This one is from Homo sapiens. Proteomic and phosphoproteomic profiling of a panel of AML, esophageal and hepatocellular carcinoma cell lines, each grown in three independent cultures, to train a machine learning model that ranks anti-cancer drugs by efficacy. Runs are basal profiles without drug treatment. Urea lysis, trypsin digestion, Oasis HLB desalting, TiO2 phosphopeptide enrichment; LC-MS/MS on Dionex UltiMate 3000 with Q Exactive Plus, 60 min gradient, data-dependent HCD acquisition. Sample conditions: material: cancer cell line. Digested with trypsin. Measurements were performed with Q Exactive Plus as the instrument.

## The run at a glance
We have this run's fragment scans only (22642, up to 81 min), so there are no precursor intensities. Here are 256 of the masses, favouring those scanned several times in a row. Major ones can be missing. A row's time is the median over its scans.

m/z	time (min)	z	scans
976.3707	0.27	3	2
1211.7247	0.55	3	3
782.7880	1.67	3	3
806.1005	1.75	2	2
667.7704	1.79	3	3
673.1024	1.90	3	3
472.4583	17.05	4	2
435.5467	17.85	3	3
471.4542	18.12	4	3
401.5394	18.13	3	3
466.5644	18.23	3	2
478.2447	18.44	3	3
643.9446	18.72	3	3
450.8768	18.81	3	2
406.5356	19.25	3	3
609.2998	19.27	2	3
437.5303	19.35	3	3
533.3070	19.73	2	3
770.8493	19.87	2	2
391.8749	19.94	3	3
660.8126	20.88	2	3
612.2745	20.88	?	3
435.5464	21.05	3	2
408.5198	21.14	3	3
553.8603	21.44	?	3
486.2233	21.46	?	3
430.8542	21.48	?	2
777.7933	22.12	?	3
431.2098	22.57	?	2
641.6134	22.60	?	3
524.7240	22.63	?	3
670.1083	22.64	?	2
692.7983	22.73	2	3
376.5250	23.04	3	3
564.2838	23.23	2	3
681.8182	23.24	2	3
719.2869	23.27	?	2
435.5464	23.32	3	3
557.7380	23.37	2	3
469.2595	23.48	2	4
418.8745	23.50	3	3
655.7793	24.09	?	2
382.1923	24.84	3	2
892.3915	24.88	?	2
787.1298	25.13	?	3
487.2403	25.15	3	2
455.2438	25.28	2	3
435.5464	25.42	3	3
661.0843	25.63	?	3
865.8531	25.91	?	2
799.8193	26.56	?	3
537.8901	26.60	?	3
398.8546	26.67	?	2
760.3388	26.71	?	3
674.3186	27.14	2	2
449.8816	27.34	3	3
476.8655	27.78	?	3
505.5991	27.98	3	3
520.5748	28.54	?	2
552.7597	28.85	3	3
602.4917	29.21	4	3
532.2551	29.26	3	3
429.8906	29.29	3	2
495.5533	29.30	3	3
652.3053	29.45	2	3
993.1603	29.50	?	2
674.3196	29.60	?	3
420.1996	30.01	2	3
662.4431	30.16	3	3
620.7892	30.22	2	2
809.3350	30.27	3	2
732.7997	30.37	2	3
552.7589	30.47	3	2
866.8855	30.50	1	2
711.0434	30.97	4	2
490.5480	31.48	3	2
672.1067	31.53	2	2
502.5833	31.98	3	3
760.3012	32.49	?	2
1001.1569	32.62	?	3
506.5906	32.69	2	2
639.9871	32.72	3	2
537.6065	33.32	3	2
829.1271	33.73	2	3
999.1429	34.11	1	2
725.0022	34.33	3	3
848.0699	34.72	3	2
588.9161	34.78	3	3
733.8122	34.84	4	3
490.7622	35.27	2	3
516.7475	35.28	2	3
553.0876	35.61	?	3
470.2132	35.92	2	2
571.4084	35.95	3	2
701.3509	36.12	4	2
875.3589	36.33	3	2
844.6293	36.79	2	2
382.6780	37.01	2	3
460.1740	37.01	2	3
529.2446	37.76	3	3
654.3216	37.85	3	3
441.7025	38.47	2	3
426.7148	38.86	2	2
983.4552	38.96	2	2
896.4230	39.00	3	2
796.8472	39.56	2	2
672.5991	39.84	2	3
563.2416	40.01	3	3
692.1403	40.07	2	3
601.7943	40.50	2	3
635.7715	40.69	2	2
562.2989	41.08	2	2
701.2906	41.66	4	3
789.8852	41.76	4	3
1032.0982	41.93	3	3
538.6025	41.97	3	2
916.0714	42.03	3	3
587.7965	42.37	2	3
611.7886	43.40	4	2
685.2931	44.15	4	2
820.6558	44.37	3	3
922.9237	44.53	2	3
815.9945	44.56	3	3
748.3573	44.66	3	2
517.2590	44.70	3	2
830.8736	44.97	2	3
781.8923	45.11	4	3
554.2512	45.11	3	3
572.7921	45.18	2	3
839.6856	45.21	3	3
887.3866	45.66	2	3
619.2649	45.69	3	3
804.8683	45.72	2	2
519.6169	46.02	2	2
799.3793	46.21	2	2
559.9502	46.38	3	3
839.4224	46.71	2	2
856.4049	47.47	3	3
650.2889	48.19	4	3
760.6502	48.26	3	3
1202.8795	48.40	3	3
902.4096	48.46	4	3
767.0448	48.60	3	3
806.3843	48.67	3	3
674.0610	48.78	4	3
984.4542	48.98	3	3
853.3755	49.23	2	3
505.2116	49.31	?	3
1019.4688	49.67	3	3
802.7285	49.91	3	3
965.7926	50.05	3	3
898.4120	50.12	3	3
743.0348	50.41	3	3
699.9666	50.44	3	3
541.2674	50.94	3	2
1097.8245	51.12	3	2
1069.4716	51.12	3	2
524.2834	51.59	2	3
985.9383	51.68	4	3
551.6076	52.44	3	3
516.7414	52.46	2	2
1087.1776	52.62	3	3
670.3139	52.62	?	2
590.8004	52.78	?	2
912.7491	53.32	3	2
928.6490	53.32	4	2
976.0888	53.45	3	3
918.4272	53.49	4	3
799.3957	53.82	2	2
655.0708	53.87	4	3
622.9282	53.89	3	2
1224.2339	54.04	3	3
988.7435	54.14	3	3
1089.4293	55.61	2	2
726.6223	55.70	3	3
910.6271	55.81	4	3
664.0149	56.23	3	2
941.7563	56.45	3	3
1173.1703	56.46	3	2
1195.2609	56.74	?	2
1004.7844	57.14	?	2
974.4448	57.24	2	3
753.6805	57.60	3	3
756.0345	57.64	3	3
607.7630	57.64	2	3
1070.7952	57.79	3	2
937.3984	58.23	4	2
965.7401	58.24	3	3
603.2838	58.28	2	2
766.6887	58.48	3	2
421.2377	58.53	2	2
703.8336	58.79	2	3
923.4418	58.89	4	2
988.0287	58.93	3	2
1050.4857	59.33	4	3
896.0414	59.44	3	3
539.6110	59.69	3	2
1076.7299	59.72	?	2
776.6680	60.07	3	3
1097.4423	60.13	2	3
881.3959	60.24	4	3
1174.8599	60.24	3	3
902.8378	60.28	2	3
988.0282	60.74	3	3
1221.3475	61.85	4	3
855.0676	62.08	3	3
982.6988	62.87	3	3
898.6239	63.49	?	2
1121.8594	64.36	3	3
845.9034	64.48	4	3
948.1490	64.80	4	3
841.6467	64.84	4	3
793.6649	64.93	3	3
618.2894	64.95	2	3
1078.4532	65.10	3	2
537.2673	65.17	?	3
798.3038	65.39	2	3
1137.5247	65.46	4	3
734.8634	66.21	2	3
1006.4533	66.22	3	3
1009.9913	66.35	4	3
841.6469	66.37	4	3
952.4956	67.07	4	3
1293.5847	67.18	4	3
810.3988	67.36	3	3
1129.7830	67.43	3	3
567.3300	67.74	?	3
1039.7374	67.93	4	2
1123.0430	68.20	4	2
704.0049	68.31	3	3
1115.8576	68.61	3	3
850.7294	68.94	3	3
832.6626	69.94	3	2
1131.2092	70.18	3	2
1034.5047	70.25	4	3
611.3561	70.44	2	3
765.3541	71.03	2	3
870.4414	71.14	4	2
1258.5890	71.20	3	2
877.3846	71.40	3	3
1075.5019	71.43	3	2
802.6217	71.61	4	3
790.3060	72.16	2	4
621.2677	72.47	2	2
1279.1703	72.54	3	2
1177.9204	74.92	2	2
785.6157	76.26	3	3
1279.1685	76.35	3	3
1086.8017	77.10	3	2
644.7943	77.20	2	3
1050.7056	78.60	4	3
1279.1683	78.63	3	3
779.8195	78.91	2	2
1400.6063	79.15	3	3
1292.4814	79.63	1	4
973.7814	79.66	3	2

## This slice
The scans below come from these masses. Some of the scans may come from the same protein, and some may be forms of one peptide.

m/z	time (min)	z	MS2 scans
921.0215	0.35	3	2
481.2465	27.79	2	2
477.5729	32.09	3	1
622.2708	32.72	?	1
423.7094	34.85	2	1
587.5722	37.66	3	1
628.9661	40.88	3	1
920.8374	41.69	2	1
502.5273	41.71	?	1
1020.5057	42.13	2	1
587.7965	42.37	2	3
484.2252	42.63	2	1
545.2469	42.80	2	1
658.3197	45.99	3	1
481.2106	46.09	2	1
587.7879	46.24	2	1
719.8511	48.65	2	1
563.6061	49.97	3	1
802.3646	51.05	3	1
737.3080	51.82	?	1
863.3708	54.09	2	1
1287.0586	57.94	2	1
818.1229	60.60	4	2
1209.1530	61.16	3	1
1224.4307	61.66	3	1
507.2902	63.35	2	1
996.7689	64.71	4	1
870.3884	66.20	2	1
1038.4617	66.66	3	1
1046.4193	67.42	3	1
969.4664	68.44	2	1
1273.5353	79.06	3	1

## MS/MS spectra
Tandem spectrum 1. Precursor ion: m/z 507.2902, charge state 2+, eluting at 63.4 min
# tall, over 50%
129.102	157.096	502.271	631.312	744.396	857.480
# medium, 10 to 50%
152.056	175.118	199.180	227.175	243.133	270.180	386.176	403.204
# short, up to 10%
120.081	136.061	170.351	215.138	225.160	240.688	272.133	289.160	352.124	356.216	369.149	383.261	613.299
Annotation:
  175.118 y1
  289.160 y2
  403.204 y3
  502.271 y4
  631.312 y5
  744.396 y6
  857.480 y7
  157.096 b1
  270.180 b2
  383.261 b3
  272.133 y2-NH3
  386.176 y3-NH3
  613.299 y5-H2O
  129.102 a1
  199.180 LL-CO internal
  215.138 LE-CO internal
  227.175 LL internal
  243.133 LE internal
  356.216 LLE internal
Call: [Carbamyl]-ILLEVNNR
Probability correct: 90%

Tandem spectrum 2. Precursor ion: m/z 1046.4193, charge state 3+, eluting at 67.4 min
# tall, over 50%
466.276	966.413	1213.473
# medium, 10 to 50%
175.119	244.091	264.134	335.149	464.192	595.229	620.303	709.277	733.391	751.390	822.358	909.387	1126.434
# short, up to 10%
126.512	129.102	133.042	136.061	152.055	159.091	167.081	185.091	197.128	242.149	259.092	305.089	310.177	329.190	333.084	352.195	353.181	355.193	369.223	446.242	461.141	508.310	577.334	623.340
Annotation:
  175.119 y1
  335.149 y2
  464.192 y3
  595.229 y4
  709.277 y5
  822.358 y6
  909.387 y7
  966.413 y8
  1126.434 y9
  1213.473 y10
  244.091 b3-H3PO4
  751.390 b8-H3PO4
  167.081 PS-H2O internal
  185.091 PS internal
  242.149 QL internal
  305.089 SC[Carbamidomethyl]G internal
  333.084 GC[Carbamidomethyl]D internal
  508.310 PPSLL internal
  623.340 PPSLLD internal
  133.042 C(cam) immonium
Call: SSS[Phospho]PPSLLDQLQMGC[Carbamidomethyl]DGASC[Carbamidomethyl]GSLNMEC[Carbamidomethyl]R
Probability correct: 55%
Alternatives: SS[Phospho]SPPSLLDQLQMGC[Carbamidomethyl]DGASC[Carbamidomethyl]GSLNMEC[Carbamidomethyl]R, 15%; SSSPPS[Phospho]LLDQLQMGC[Carbamidomethyl]DGASC[Carbamidomethyl]GSLNMEC[Carbamidomethyl]R, 10%; S[Phospho]SSPPSLLDQLQMGC[Carbamidomethyl]DGASC[Carbamidomethyl]GSLNMEC[Carbamidomethyl]R, 10%
Same sequence; the site is what is uncertain.

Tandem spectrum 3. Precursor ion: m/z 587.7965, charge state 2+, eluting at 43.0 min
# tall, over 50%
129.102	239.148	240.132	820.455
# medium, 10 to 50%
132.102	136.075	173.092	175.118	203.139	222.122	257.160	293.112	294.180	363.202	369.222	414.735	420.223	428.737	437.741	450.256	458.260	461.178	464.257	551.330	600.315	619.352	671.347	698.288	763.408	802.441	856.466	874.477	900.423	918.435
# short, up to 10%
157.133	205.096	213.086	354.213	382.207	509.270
Annotation:
  132.102 y1
  203.139 y2
  458.260 y5
  918.435 y9
  257.160 b2
  354.213 b3
  820.455 y9-H3PO4
  900.423 y9-H2O
  239.148 b2-H2O
  240.132 b2-NH3
  619.352 b6-H3PO4
  874.477 b9-H3PO4
  437.741 b9-H3PO4^2
  173.092 TA internal
  294.180 PPV internal
  461.178 PPVS[Phospho] internal
Call: KQPPVS[Phospho]PGTAL
Probability correct: 99%

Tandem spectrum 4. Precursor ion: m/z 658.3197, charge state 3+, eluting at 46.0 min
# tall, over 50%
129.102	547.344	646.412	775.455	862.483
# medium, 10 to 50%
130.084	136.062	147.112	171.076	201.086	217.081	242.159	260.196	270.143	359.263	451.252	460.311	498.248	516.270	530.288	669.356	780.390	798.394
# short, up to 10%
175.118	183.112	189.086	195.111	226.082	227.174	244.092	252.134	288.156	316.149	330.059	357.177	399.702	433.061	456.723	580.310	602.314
Annotation:
  147.112 y1
  260.196 y2
  359.263 y3
  460.311 y4
  547.344 y5
  646.412 y6
  775.455 y7
  862.483 y8
  129.102 y1-H2O
  130.084 y1-NH3
  530.288 y10-H2O^2
  270.143 b3-H3PO4
  669.356 b7-H3PO4
  798.394 b8-H3PO4
  399.702 b8-H3PO4^2
  456.723 b9-H3PO4^2
  171.076 TS-H2O internal
  189.086 TS internal
  201.086 AE internal
  217.081 SE internal
  226.082 EN-H2O internal
  244.092 EN internal
  288.156 VST internal
  316.149 SEV internal
Call: S[Phospho]SLKAEAENTSEVSTVLK
Probability correct: 55%
Alternatives: SS[Phospho]LKAEAENTSEVSTVLK, 40%
Same sequence; the site is what is uncertain.

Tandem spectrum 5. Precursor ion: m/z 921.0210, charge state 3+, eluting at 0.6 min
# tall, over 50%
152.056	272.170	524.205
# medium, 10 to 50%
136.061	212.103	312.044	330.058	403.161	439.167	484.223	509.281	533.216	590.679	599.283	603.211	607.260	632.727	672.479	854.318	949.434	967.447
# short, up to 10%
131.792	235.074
Annotation:
  272.170 y2
  439.167 y3
  607.260 y5
  854.318 y7
  533.216 y9^2
  235.074 b2
  509.281 y5-H3PO4
  967.447 y9-H3PO4
  484.223 y9-H3PO4^2
  524.205 y9-H2O^2
  403.161 b4-H3PO4
  599.283 b6-H3PO4
  212.103 PN internal
Call: SM[Oxidation]VS[Phospho]PVPS[Phospho]PTGTIS[Phospho]VPNSC[Carbamidomethyl]PAS[Phospho]PR
Probability correct: 50%
Alternatives: SM[Oxidation]VS[Phospho]PVPS[Phospho]PTGT[Phospho]ISVPNSC[Carbamidomethyl]PAS[Phospho]PR, 10%; SM[Oxidation]VS[Phospho]PVPSPTGT[Phospho]IS[Phospho]VPNSC[Carbamidomethyl]PAS[Phospho]PR, 5%; S[Phospho]M[Oxidation]VSPVPS[Phospho]PTGTIS[Phospho]VPNSC[Carbamidomethyl]PAS[Phospho]PR, 5%
Same sequence; the site is what is uncertain.

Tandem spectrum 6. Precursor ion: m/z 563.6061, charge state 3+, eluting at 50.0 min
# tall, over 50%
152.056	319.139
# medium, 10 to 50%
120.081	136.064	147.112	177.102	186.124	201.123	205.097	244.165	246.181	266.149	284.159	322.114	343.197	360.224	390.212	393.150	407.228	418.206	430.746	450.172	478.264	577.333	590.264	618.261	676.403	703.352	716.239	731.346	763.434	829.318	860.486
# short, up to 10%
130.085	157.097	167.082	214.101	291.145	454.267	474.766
Annotation:
  147.112 y1
  244.165 y2
  407.228 y3
  478.264 y4
  577.333 y5
  676.403 y6
  763.434 y7
  860.486 y8
  430.746 y8^2
  716.239 b7
  829.318 b8
  130.085 y1-NH3
  322.114 b3-H3PO4
  393.150 b4-H3PO4
  450.172 b5-H3PO4
  618.261 b7-H3PO4
  731.346 b8-H3PO4
  266.149 PSV-H2O internal
  284.159 PSV internal
  454.267 PSVVA internal
Call: S[Phospho]DHAGPAIPSVVAYPK
Probability correct: 99%

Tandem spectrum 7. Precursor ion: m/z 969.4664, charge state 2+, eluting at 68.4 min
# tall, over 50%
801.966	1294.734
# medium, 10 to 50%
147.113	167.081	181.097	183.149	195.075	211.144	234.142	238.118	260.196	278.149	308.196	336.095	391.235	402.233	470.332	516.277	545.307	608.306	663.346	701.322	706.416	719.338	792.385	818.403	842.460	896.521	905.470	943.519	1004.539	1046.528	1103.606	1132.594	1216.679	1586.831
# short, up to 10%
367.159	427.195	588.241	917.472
Annotation:
  147.113 y1
  234.142 y2
  402.233 y4
  516.277 y5
  663.346 y6
  792.385 y7
  905.470 y8
  1004.539 y9
  1103.606 y10
  1216.679 y11
  1586.831 y15
  842.460 y16^2
  367.159 PGPD internal
Call: SS[Phospho]PGPDTLVVLEFNPASK
Probability correct: 60%
Alternatives: S[Phospho]SPGPDTLVVLEFNPASK, 35%
Same sequence; the site is what is uncertain.

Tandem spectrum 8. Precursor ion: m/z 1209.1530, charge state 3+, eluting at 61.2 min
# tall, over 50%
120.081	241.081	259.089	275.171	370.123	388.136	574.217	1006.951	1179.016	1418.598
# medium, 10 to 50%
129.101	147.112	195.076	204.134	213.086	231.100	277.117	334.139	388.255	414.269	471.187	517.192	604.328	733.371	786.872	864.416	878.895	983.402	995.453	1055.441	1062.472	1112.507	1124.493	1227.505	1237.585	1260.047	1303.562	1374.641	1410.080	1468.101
Annotation:
  147.112 y1
  204.134 y2
  275.171 y3
  388.255 y4
  604.328 y6
  733.371 y7
  864.416 y8
  995.453 y9
  1124.493 y10
  1237.585 y11
  1374.641 y12
  786.872 y14^2
  259.089 b2
  388.136 b3
  129.101 y1-H2O
  878.895 y16-H3PO4^2
  983.402 y17-NH3^2
  1006.951 y19-H3PO4^2
  1179.016 y22-H3PO4^2
  241.081 b2-H2O
  370.123 b3-H2O
  517.192 b4-H2O
  574.217 b5-H2O
  231.100 a2
  277.117 EF internal
  334.139 EFG internal
  120.081 F immonium
Call: EEEFGVDDSYSEQGAQDS[Phospho]PTHLEMMESELAGK
Probability correct: 98%

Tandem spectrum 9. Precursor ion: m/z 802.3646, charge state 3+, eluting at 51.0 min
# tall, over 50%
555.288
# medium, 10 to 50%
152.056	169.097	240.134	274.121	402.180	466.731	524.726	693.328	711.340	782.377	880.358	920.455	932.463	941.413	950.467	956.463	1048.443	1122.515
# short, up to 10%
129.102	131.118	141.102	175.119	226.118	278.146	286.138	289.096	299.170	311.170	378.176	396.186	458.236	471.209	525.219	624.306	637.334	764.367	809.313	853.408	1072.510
Annotation:
  175.119 y1
  458.236 y4
  555.288 y5
  278.146 y5^2
  809.313 y7
  880.358 y8
  1048.443 y10
  524.726 y10^2
  274.121 b2
  402.180 b3
  1072.510 b10
  624.306 y6-H3PO4
  711.340 y7-H3PO4
  782.377 y8-H3PO4
  853.408 y9-H3PO4
  950.467 y10-H3PO4
  1122.515 y12-H3PO4
  941.413 b9-H2O
  141.102 PA-CO internal
  169.097 PA internal
  226.118 QP internal
  240.134 PAA internal
  286.138 LGD internal
  289.096 C[Carbamidomethyl]Q internal
Call: LC[Carbamidomethyl]QPQSTGSLLGDPAASS[Phospho]PPGER
Probability correct: 98%

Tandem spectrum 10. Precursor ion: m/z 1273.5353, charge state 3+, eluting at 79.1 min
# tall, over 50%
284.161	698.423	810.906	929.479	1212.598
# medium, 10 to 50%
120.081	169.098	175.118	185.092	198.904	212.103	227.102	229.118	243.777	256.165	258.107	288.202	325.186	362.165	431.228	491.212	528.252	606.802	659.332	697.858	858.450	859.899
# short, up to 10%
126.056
Annotation:
  175.118 y1
  288.202 y2
  698.423 y6
  858.450 y7
  929.479 y8
  1212.598 y11
  606.802 y11^2
  859.899 y15^2
  185.092 b2
  284.161 b3
  431.228 b4
  659.332 b6
  697.858 y13-H3PO4^2
  810.906 y15-H3PO4^2
  528.252 b5-H2O
  256.165 a3
  169.098 PA internal
  227.102 EP internal
  229.118 DL internal
  258.107 ADA internal
  491.212 FDLD internal
  120.081 F immonium
Call: [Acetyl]-AAVFDLDLETEEGS[Phospho]EGEGEPELS[Phospho]PADAC[Carbamidomethyl]PLAELR
Probability correct: 50%
Alternatives: [Acetyl]-AAVFDLDLET[Phospho]EEGSEGEGEPELS[Phospho]PADAC[Carbamidomethyl]PLAELR, 40%
Same sequence; the site is what is uncertain.

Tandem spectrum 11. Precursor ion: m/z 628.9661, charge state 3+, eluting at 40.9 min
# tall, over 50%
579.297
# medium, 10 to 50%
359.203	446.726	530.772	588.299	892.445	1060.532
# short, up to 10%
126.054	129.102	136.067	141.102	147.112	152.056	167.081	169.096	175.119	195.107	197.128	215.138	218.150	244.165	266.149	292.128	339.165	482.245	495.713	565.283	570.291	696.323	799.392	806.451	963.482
Annotation:
  175.119 y1
  892.445 b8
  446.726 b8^2
  963.482 b9
  482.245 b9^2
  1060.532 b10
  530.772 b10^2
  565.283 b11-H2O^2
  266.149 PAP internal
Call: TAS[Phospho]TLLKPAPSGLPS[Phospho]ER
Probability correct: 20%
Alternatives: T[Phospho]ASTLLKPAPSGLPS[Phospho]ER, 20%; T[Phospho]ASTLLKPAPS[Phospho]GLPSER, 15%; TAS[Phospho]TLLKPAPS[Phospho]GLPSER, 15%
Same sequence; the site is what is uncertain.

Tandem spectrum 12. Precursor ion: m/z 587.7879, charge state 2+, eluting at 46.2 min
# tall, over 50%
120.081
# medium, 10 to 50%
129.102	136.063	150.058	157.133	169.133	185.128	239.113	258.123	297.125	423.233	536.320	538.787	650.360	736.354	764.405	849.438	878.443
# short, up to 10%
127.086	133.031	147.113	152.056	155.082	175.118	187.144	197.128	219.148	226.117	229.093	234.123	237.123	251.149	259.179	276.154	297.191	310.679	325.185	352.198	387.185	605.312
Annotation:
  150.058 y1
  297.125 y2
  185.128 b2
  423.233 b4
  536.320 b5
  650.360 b6
  764.405 b7
  878.443 b8
  157.133 a2
  229.093 NN internal
  239.113 TH internal
  251.149 HL internal
  352.198 ITH internal
  120.081 F immonium
Call: AITHLNNNFM
Probability correct: 99%

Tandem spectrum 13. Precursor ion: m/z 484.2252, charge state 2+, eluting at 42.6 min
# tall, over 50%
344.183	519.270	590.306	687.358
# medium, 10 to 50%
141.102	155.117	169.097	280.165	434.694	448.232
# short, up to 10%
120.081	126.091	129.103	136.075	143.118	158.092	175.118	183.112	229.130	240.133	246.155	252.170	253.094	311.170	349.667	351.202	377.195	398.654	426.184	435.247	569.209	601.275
Annotation:
  175.118 y1
  246.155 y2
  377.195 y3
  448.232 y4
  519.270 y5
  590.306 y6
  687.358 y7
  344.183 y7^2
  158.092 y1-NH3
  229.130 y2-NH3
  183.112 b2-H3PO4
  280.165 b3-H3PO4
  351.202 b4-H3PO4
  253.094 a2
  141.102 PA-CO internal
  169.097 PA internal
  240.133 PAA internal
  311.170 PAAA internal
Call: S[Phospho]LPAAAMAR
Probability correct: 99%

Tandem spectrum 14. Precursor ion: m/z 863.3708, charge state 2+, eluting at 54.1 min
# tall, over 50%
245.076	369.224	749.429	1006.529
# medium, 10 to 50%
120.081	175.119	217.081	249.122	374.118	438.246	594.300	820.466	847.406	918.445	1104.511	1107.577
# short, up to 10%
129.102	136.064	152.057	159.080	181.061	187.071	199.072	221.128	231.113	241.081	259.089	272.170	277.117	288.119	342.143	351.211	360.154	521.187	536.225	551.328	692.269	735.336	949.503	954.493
Annotation:
  175.119 y1
  272.170 y2
  369.224 y3
  536.225 y4
  847.406 y7
  918.445 y8
  1104.511 y10
  245.076 b2
  374.118 b3
  521.187 b4
  351.211 y3-H2O
  438.246 y4-H3PO4
  551.328 y5-H3PO4
  749.429 y7-H3PO4
  820.466 y8-H3PO4
  949.503 y9-H3PO4
  1006.529 y10-H3PO4
  1107.577 y11-H3PO4
  217.081 a2
  187.071 GE internal
  221.128 FT-CO internal
  231.113 FT-H2O internal
  249.122 FT internal
  277.117 EF internal
  288.119 TGE internal
  120.081 F immonium
Call: DEEFTGEAPTLS[Phospho]PPR
Probability correct: 99%

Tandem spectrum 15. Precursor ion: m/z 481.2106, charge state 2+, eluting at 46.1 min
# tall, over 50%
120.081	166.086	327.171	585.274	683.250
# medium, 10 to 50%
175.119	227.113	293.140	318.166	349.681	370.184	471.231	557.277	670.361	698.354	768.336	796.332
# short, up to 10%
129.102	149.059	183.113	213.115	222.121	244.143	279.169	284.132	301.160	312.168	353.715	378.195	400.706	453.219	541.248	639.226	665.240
Annotation:
  166.086 y1
  279.169 y2
  244.143 b2
  301.160 b3
  683.250 b6
  796.332 b7
  227.113 b2-NH3
  284.132 b3-NH3
  370.184 b4-H3PO4
  471.231 b5-H3PO4
  585.274 b6-H3PO4
  665.240 b6-H2O
  293.140 b6-H3PO4^2
  698.354 b7-H3PO4
  349.681 b7-H3PO4^2
  768.336 a7
  120.081 F immonium
Call: SRGS[Phospho]TNLF
Probability correct: 95%

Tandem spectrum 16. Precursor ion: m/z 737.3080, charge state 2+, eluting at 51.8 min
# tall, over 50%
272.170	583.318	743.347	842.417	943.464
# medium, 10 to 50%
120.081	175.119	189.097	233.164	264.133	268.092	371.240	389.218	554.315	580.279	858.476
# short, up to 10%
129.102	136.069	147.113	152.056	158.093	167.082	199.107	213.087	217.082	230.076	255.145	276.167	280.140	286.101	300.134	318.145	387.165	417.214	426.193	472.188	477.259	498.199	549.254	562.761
Annotation:
  175.119 y1
  272.170 y2
  371.240 y3
  583.318 y5
  743.347 y6
  842.417 y7
  943.464 y8
  217.082 b2
  158.093 y1-NH3
  255.145 y2-NH3
  580.279 y10-H3PO4^2
  286.101 b3-H3PO4
  213.087 PD internal
  472.188 VC[Carbamidomethyl]PD internal
  120.081 F immonium
Call: DTS[Phospho]FTVC[Carbamidomethyl]PDVPR
Probability correct: 98%

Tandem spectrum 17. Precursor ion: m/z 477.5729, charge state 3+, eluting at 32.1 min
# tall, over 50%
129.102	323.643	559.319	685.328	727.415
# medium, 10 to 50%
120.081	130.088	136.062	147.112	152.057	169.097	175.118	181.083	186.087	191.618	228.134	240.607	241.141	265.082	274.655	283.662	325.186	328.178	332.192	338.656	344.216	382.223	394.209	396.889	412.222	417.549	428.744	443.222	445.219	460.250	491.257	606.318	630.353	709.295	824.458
Annotation:
  147.112 y1
  332.192 y3
  460.250 y4
  559.319 y5
  630.353 y6
  727.415 y7
  824.458 y8
  228.134 b2
  129.102 y1-H2O
  130.088 y1-NH3
  443.222 y4-NH3
  412.222 b4-H3PO4
  606.318 b6-H3PO4
Call: VQTT[Phospho]PPPAVQGQK
Probability correct: 60%
Alternatives: VQT[Phospho]TPPPAVQGQK, 40%
Same sequence; the site is what is uncertain.

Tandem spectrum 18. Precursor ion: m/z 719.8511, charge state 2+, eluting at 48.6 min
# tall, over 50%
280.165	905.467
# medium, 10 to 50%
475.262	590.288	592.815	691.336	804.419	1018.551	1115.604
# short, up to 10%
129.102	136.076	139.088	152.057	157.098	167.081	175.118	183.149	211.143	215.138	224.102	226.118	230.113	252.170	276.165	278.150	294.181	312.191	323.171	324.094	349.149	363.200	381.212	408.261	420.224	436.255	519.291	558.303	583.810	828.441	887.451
Annotation:
  175.118 y1
  276.165 y2
  475.262 y4
  590.288 y5
  691.336 y6
  804.419 y7
  905.467 y8
  1018.551 y9
  1115.604 y10
  558.303 y10^2
  157.098 b2
  324.094 b3
  887.451 y8-H2O
  592.815 y11-H3PO4^2
  139.088 b2-H2O
  226.118 b3-H3PO4
  323.171 b4-H3PO4
  436.255 b5-H3PO4
  129.102 a2
  183.149 PL-CO internal
  211.143 PL internal
  215.138 LT internal
  230.113 QT internal
  294.181 PLT-H2O internal
  312.191 PLT internal
Call: VGS[Phospho]PLTLTDAQTR
Probability correct: 99%

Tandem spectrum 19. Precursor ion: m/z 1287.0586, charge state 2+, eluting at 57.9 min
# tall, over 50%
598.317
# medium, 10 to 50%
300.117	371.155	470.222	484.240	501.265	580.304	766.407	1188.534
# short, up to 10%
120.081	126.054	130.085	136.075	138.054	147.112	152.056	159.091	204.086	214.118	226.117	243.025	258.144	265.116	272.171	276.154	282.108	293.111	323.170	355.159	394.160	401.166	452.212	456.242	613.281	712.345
Annotation:
  147.112 y1
  276.154 y2
  501.265 y4
  598.317 y5
  766.407 y7
  1188.534 y11
  293.111 b2
  394.160 b3
  130.085 y1-NH3
  258.144 y2-H2O
  484.240 y4-NH3
  580.304 y5-H2O
  265.116 a2
  226.117 PQ internal
  282.108 PSD-H2O internal
  300.117 PSD internal
  323.170 PPQ internal
  355.159 PQE internal
  371.155 PSDA internal
  401.166 TPSD internal
  452.212 PPQE internal
  613.281 PSDAIE internal
  136.075 Y immonium
Call: YETPSDAIEVIS[Phospho]PASS[Phospho]PAPPQEK
Probability correct: 50%
Alternatives: YETPS[Phospho]DAIEVISPASS[Phospho]PAPPQEK, 20%; YETPSDAIEVIS[Phospho]PAS[Phospho]SPAPPQEK, 10%
Same sequence; the site is what is uncertain.

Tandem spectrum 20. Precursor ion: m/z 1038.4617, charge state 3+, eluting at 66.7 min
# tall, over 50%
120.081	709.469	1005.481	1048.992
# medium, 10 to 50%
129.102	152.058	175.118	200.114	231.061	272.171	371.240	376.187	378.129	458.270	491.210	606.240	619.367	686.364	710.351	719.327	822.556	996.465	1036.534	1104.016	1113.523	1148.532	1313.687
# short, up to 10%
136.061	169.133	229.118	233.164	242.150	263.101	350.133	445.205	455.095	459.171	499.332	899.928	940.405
Annotation:
  175.118 y1
  272.171 y2
  371.240 y3
  499.332 y4
  709.469 y6
  822.556 y7
  1313.687 y11
  231.061 b2
  378.129 b3
  491.210 b4
  606.240 b5
  719.327 b6
  899.928 y16-H3PO4^2
  940.405 y16-NH3^2
  1005.481 y18-H3PO4^2
  1048.992 y19-H3PO4^2
  1113.523 y20-H3PO4^2
  350.133 a3
  229.118 LD internal
  263.101 DF internal
  376.187 DFL internal
  120.081 F immonium
Call: DDFLDLAESPNAS[Phospho]DTEC[Carbamidomethyl]SDEIPLKVPR
Probability correct: 75%
Alternatives: DDFLDLAESPNASDT[Phospho]EC[Carbamidomethyl]SDEIPLKVPR, 20%
Same sequence; the site is what is uncertain.

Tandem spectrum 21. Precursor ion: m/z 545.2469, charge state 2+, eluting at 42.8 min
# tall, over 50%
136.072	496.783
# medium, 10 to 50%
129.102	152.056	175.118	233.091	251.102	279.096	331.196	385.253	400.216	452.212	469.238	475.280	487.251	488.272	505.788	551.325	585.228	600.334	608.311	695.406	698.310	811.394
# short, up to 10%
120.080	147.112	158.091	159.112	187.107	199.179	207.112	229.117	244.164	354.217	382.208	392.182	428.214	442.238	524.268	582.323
Annotation:
  147.112 y1
  331.196 y3
  585.228 y5
  698.310 y6
  811.394 y7
  279.096 b2
  392.182 b3
  129.102 y1-H2O
  400.216 y4-H3PO4
  600.334 y6-H3PO4
  487.251 b4-H2O
  251.102 a2
Call: YDIISS[Phospho]PSK
Probability correct: 95%

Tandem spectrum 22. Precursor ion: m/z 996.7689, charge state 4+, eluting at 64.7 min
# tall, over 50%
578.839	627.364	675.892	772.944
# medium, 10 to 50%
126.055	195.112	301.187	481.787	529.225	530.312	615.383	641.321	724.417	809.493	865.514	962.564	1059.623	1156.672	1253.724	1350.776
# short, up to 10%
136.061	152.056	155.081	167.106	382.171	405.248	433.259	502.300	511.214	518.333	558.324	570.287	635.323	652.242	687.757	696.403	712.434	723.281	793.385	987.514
Annotation:
  558.324 y6
  865.514 y9
  433.259 y9^2
  962.564 y10
  481.787 y10^2
  1059.623 y11
  530.312 y11^2
  1156.672 y12
  578.839 y12^2
  1253.724 y13
  627.364 y13^2
  1350.776 y14
  675.892 y14^2
  724.417 y15^2
  772.944 y16^2
  570.287 b5
  641.321 b6
  155.081 PG internal
  195.112 PP internal
  405.248 PPPL internal
  502.300 PPPPL internal
  518.333 PPPLL internal
  529.225 PGSSAE internal
  615.383 PPPPLL internal
Call: ALEQQAST[Phospho]PPPPPPPPLLPGSSAEPPPPPPPPPLPSVGAK
Probability correct: 60%
Alternatives: ALEQQAS[Phospho]TPPPPPPPPLLPGSSAEPPPPPPPPPLPSVGAK, 20%; ALEQQASTPPPPPPPPLLPGSS[Phospho]AEPPPPPPPPPLPSVGAK, 5%; ALEQQASTPPPPPPPPLLPGS[Phospho]SAEPPPPPPPPPLPSVGAK, 5%
Same sequence; the site is what is uncertain.

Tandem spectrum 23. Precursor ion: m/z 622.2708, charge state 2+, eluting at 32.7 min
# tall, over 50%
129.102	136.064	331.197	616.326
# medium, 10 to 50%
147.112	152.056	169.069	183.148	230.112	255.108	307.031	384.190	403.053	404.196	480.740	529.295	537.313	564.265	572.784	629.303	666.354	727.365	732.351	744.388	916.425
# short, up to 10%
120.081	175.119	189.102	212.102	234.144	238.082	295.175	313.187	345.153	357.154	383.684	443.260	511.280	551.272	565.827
Annotation:
  147.112 y1
  234.144 y2
  331.197 y3
  529.295 y5
  616.326 y6
  744.388 y7
  129.102 y1-H2O
  313.187 y3-H2O
  511.280 y5-H2O
  727.365 y7-NH3
  480.740 y9-H3PO4^2
  255.108 b3-H3PO4
  120.081 F immonium
Call: ANS[Phospho]FQSPTPSK
Probability correct: 99%

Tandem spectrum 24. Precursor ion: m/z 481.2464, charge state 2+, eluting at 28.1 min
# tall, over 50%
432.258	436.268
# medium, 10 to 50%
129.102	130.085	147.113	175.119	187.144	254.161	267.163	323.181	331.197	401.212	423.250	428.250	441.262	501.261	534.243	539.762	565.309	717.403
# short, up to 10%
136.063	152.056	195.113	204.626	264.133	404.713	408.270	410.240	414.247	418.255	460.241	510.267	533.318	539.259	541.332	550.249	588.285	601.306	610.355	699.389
Annotation:
  147.113 y1
  331.197 y3
  428.250 y4
  541.332 y5
  254.161 b2
  534.243 b4
  129.102 y1-H2O
  130.085 y1-NH3
  410.240 y4-H2O
  610.355 y6-H3PO4
  323.181 b3-H3PO4
  436.268 b4-H3PO4
  533.318 b5-H3PO4
  267.163 b5-H3PO4^2
  717.403 b7-H3PO4
  432.258 p-H3PO4^2
  195.113 PP internal
Call: RPS[Phospho]LPPSK
Probability correct: 99%

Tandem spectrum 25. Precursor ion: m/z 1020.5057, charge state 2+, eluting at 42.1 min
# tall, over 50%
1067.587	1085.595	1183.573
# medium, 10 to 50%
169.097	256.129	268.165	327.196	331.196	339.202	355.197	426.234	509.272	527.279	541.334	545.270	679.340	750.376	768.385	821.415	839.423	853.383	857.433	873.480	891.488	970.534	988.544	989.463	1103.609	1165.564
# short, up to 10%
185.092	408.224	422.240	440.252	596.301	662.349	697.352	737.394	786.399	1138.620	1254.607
Annotation:
  331.196 y3
  541.334 y5
  989.463 y9
  1183.573 y11
  1254.607 y12
  185.092 b2
  256.129 b3
  355.197 b4
  426.234 b5
  527.279 b6
  786.399 b9
  857.433 b10
  891.488 y9-H3PO4
  988.544 y10-H3PO4
  1085.595 y11-H3PO4
  1165.564 y11-H2O
  408.224 b5-H2O
  509.272 b6-H2O
  596.301 b7-H2O
  697.352 b8-H2O
  768.385 b9-H2O
  839.423 b10-H2O
  169.097 PA internal
  268.165 PAV internal
  339.202 PAVA internal
  440.252 PAVAT internal
Call: SPAVATSTAAPPPPSS[Phospho]PLPSK
Probability correct: 75%
Alternatives: SPAVATSTAAPPPPS[Phospho]SPLPSK, 25%
Same sequence; the site is what is uncertain.

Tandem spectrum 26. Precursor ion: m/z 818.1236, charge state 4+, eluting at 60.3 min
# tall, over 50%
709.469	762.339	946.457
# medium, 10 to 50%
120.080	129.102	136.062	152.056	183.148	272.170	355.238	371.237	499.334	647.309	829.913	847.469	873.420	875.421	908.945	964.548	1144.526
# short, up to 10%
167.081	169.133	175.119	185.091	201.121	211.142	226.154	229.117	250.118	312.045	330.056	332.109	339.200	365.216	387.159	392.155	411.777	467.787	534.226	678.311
Annotation:
  175.119 y1
  272.170 y2
  371.237 y3
  499.334 y4
  709.469 y6
  355.238 y6^2
  411.777 y7^2
  829.913 y14^2
  873.420 y15^2
  908.945 y16^2
  387.159 b3
  534.226 b4
  647.309 b5
  762.339 b6
  875.421 b7
  946.457 b8
  467.787 y8-NH3^2
  1144.526 b10-H3PO4
  678.311 b12-H3PO4^2
  183.148 IP-CO internal
  201.121 LD-CO internal
  211.142 IP internal
  229.117 LD internal
  332.109 SDE internal
  120.080 F immonium
Call: RDDFLDLAES[Phospho]PNASDTEC[Carbamidomethyl]SDEIPLKVPR
Probability correct: 99%

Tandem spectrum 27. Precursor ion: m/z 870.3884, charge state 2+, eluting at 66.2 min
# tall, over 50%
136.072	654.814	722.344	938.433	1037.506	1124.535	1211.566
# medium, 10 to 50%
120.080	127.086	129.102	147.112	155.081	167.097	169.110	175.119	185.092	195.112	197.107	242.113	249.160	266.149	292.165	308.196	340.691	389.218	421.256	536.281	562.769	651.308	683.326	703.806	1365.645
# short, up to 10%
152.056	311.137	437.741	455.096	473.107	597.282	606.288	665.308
Annotation:
  175.119 y1
  421.256 y3
  536.281 y4
  651.308 y5
  722.344 y6
  703.806 y12^2
  938.433 y8-H3PO4
  1037.506 y9-H3PO4
  1124.535 y10-H3PO4
  562.769 y10-H3PO4^2
  1211.566 y11-H3PO4
  606.288 y11-H3PO4^2
  654.814 y12-H3PO4^2
  1365.645 y13-H3PO4
  683.326 y13-H3PO4^2
  249.160 a2
  127.086 GP-CO internal
  155.081 GP internal
  185.092 PS internal
  242.113 GPS internal
  120.080 F immonium
Call: LYGPSSVS[Phospho]FADDFVR
Probability correct: 99%

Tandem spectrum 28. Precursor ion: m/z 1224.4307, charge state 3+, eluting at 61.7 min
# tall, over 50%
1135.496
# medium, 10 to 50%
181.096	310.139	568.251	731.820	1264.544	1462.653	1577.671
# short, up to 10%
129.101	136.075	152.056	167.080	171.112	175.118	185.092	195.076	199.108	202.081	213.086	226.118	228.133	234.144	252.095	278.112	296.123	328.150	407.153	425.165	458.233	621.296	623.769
Annotation:
  234.144 y2
  458.233 y4
  621.296 y5
  1135.496 y10
  568.251 y10^2
  1264.544 y11
  731.820 y13^2
  1577.671 y14
  129.101 y1-H2O
  623.769 y11-H2O^2
  167.080 PS-H2O internal
  171.112 PT-CO internal
  181.096 PT-H2O internal
  185.092 PS internal
  199.108 PT internal
  202.081 SN internal
  213.086 DP internal
  228.133 NL internal
  310.139 PTE-H2O internal
  328.150 PTE internal
  407.153 YEN internal
  136.075 Y immonium
Call: AAGDS[Phospho]GEDS[Phospho]DDS[Phospho]DYENLIDPTEPSNSEYSHSK
Probability correct: 20%
Alternatives: AAGDS[Phospho]GEDSDDS[Phospho]DY[Phospho]ENLIDPTEPSNSEYSHSK, 10%; AAGDS[Phospho]GEDS[Phospho]DDSDY[Phospho]ENLIDPTEPSNSEYSHSK, 10%; AAGDSGEDS[Phospho]DDS[Phospho]DY[Phospho]ENLIDPTEPSNSEYSHSK, 10%
Same sequence; the site is what is uncertain.

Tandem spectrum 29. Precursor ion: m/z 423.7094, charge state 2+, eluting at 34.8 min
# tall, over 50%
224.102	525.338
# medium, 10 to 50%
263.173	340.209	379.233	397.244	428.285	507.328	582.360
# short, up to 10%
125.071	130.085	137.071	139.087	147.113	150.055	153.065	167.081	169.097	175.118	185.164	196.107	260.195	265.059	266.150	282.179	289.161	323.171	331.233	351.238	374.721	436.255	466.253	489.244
Annotation:
  147.113 y1
  260.195 y2
  331.233 y3
  428.285 y4
  525.338 y5
  263.173 y5^2
  582.360 y6
  340.209 y7^2
  265.059 b2
  130.085 y1-NH3
  167.081 b2-H3PO4
  224.102 b3-H3PO4
  489.244 b6-H3PO4
  374.721 p-H3PO4^2
  169.097 PA internal
  266.150 PPA internal
  282.179 PAL internal
  323.171 GPPA internal
  379.233 PPAL internal
Call: S[Phospho]PGPPALK
Probability correct: 99%

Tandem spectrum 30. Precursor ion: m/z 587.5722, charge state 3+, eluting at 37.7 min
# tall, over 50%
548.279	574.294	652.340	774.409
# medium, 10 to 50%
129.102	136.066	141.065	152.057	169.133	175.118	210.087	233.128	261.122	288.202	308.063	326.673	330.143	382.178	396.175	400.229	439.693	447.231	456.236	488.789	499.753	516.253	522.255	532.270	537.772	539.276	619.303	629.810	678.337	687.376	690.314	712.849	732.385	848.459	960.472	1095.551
Annotation:
  175.118 y1
  400.229 y3
  574.294 y5
  687.376 y6
  774.409 y7
  456.236 y8^2
  499.753 y9^2
  1095.551 y10
  548.279 y10^2
  629.810 y11^2
  678.337 y12^2
  447.231 y8-H2O^2
  539.276 y10-H2O^2
  712.849 y13-H3PO4^2
  141.065 b2-H3PO4
  308.063 b3-H3PO4
  233.128 PY-CO internal
  261.122 PY internal
Call: S[Phospho]AS[Phospho]PYPSHSLSSPQR
Probability correct: 99%

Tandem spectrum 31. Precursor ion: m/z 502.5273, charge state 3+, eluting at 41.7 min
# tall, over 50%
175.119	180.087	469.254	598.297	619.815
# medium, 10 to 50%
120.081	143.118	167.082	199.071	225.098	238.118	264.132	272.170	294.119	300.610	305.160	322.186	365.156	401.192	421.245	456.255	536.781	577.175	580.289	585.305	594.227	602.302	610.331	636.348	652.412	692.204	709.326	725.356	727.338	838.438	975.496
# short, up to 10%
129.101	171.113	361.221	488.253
Annotation:
  175.119 y1
  322.186 y2
  469.254 y3
  598.297 y4
  727.338 y5
  225.098 b2
  577.175 b5
  692.204 b6
  305.160 y2-NH3
  580.289 y4-H2O
  709.326 y5-H2O
  294.119 b3-H3PO4
  365.156 b4-H3PO4
  594.227 b6-H3PO4
  120.081 F immonium
Call: SHS[Phospho]ANDSEEFFR
Probability correct: 95%

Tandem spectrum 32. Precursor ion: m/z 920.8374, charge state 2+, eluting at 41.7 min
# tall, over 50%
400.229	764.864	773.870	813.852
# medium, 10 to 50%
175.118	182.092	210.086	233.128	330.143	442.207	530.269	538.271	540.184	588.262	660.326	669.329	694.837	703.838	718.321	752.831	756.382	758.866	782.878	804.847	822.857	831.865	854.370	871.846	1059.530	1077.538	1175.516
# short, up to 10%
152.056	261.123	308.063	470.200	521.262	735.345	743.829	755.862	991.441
Against scan 30, this peptide measures about 79.97 Da heavier. Recurring here: scan 30's y1 and y3. Shifted by that mass, divided by the ion's charge: scan 30's y7 to 854.370, y10 to 1175.516, y10^2 to 588.262, y12^2 to 718.321.
Annotation:
  175.118 y1
  400.229 y3
  854.370 y7
  991.441 y8
  1175.516 y10
  588.262 y10^2
  718.321 y12^2
  1077.538 y10-H3PO4
  669.329 y12-H3PO4^2
  752.831 y13-H3PO4^2
  308.063 b3-H3PO4
  871.846 p-H3PO4^2
Call: S[Phospho]AS[Phospho]PYPSHSLSS[Phospho]PQR
Probability correct: 70%
Alternatives: S[Phospho]AS[Phospho]PYPSHS[Phospho]LSSPQR, 15%; S[Phospho]AS[Phospho]PYPSHSLS[Phospho]SPQR, 10%
Same sequence; the site is what is uncertain.

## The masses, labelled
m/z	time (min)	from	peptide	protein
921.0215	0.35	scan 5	SM[Oxidation]VS[Phospho]PVPS[Phospho]PTGTIS[Phospho]VPNSC[Carbamidomethyl]PAS[Phospho]PR (only a guess)	FOXK1, if the peptide is right
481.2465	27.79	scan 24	RPS[Phospho]LPPSK	ZC3H14
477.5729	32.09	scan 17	VQTT[Phospho]PPPAVQGQK (site uncertain)	AAK1
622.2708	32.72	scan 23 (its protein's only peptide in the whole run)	ANS[Phospho]FQSPTPSK	MICAL2 (rests on one peptide)
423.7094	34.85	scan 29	S[Phospho]PGPPALK	IRF2BP1
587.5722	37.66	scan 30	S[Phospho]AS[Phospho]PYPSHSLSSPQR	ZC3H13
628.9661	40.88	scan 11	TAS[Phospho]TLLKPAPSGLPS[Phospho]ER (only a guess)	INTS1, if the peptide is right
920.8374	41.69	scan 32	S[Phospho]AS[Phospho]PYPSHSLSS[Phospho]PQR (site uncertain)	ZC3H13
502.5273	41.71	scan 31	SHS[Phospho]ANDSEEFFR	KIAA0930
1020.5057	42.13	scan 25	SPAVATSTAAPPPPSS[Phospho]PLPSK (site uncertain)	UBAP2L
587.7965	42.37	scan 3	KQPPVS[Phospho]PGTAL	HMGA1
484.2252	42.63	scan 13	S[Phospho]LPAAAMAR	SF1 (or a close relative)
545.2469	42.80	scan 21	YDIISS[Phospho]PSK	NIPBL
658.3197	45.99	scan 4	S[Phospho]SLKAEAENTSEVSTVLK (site uncertain)	PKN1
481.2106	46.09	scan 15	SRGS[Phospho]TNLF	MARK3
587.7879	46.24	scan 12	AITHLNNNFM	HNRNPL
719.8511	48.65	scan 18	VGS[Phospho]PLTLTDAQTR	PKP4
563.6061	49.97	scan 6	S[Phospho]DHAGPAIPSVVAYPK	MARK3
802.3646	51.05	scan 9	LC[Carbamidomethyl]QPQSTGSLLGDPAASS[Phospho]PPGER	ELL
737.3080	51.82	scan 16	DTS[Phospho]FTVC[Carbamidomethyl]PDVPR	CDC25C
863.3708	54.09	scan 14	DEEFTGEAPTLS[Phospho]PPR	PKN1
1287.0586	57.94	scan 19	YETPSDAIEVIS[Phospho]PASS[Phospho]PAPPQEK (uncertain)	NCOR1, if the peptide is right
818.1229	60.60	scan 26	RDDFLDLAES[Phospho]PNASDTEC[Carbamidomethyl]SDEIPLKVPR	GRAMD4
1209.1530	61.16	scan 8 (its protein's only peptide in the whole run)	EEEFGVDDSYSEQGAQDS[Phospho]PTHLEMMESELAGK	AKAP9 (rests on one peptide)
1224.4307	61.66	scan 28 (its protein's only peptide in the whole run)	AAGDS[Phospho]GEDS[Phospho]DDS[Phospho]DYENLIDPTEPSNSEYSHSK (only a guess)	ABRAXAS2, if the peptide is right (rests on one peptide)
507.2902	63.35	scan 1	[Carbamyl]-ILLEVNNR	ARPC2
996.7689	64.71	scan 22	ALEQQAST[Phospho]PPPPPPPPLLPGSSAEPPPPPPPPPLPSVGAK (site uncertain)	INF2
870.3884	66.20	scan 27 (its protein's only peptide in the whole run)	LYGPSSVS[Phospho]FADDFVR	SERPINH1 (rests on one peptide)
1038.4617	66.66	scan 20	DDFLDLAESPNAS[Phospho]DTEC[Carbamidomethyl]SDEIPLKVPR (site uncertain)	GRAMD4
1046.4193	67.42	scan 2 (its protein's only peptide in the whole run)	SSS[Phospho]PPSLLDQLQMGC[Carbamidomethyl]DGASC[Carbamidomethyl]GSLNMEC[Carbamidomethyl]R (site uncertain)	PPARD (rests on one peptide)
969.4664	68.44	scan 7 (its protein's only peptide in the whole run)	SS[Phospho]PGPDTLVVLEFNPASK (site uncertain)	KATNIP (rests on one peptide)
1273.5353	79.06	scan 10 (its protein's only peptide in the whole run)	[Acetyl]-AAVFDLDLETEEGS[Phospho]EGEGEPELS[Phospho]PADAC[Carbamidomethyl]PLAELR (site uncertain)	RPS6KB2 (rests on one peptide)

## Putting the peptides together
- Scans 4 and 14: 2 peptides of Serine/threonine-protein kinase N1 (PKN1, Q16512). These scans cover residues 379-396 and 905-919 of its 942 residues.
- Scans 6 and 15: 2 peptides of MAP/microtubule affinity-regulating kinase 3 (MARK3, P27448). These scans cover residues 419-434 and 598-605 of its 753 residues.
- Scans 20 and 26: 2 peptides of GRAM domain-containing protein 4 (GRAMD4, Q6IC98). These scans cover residues 15-42 of its 578 residues.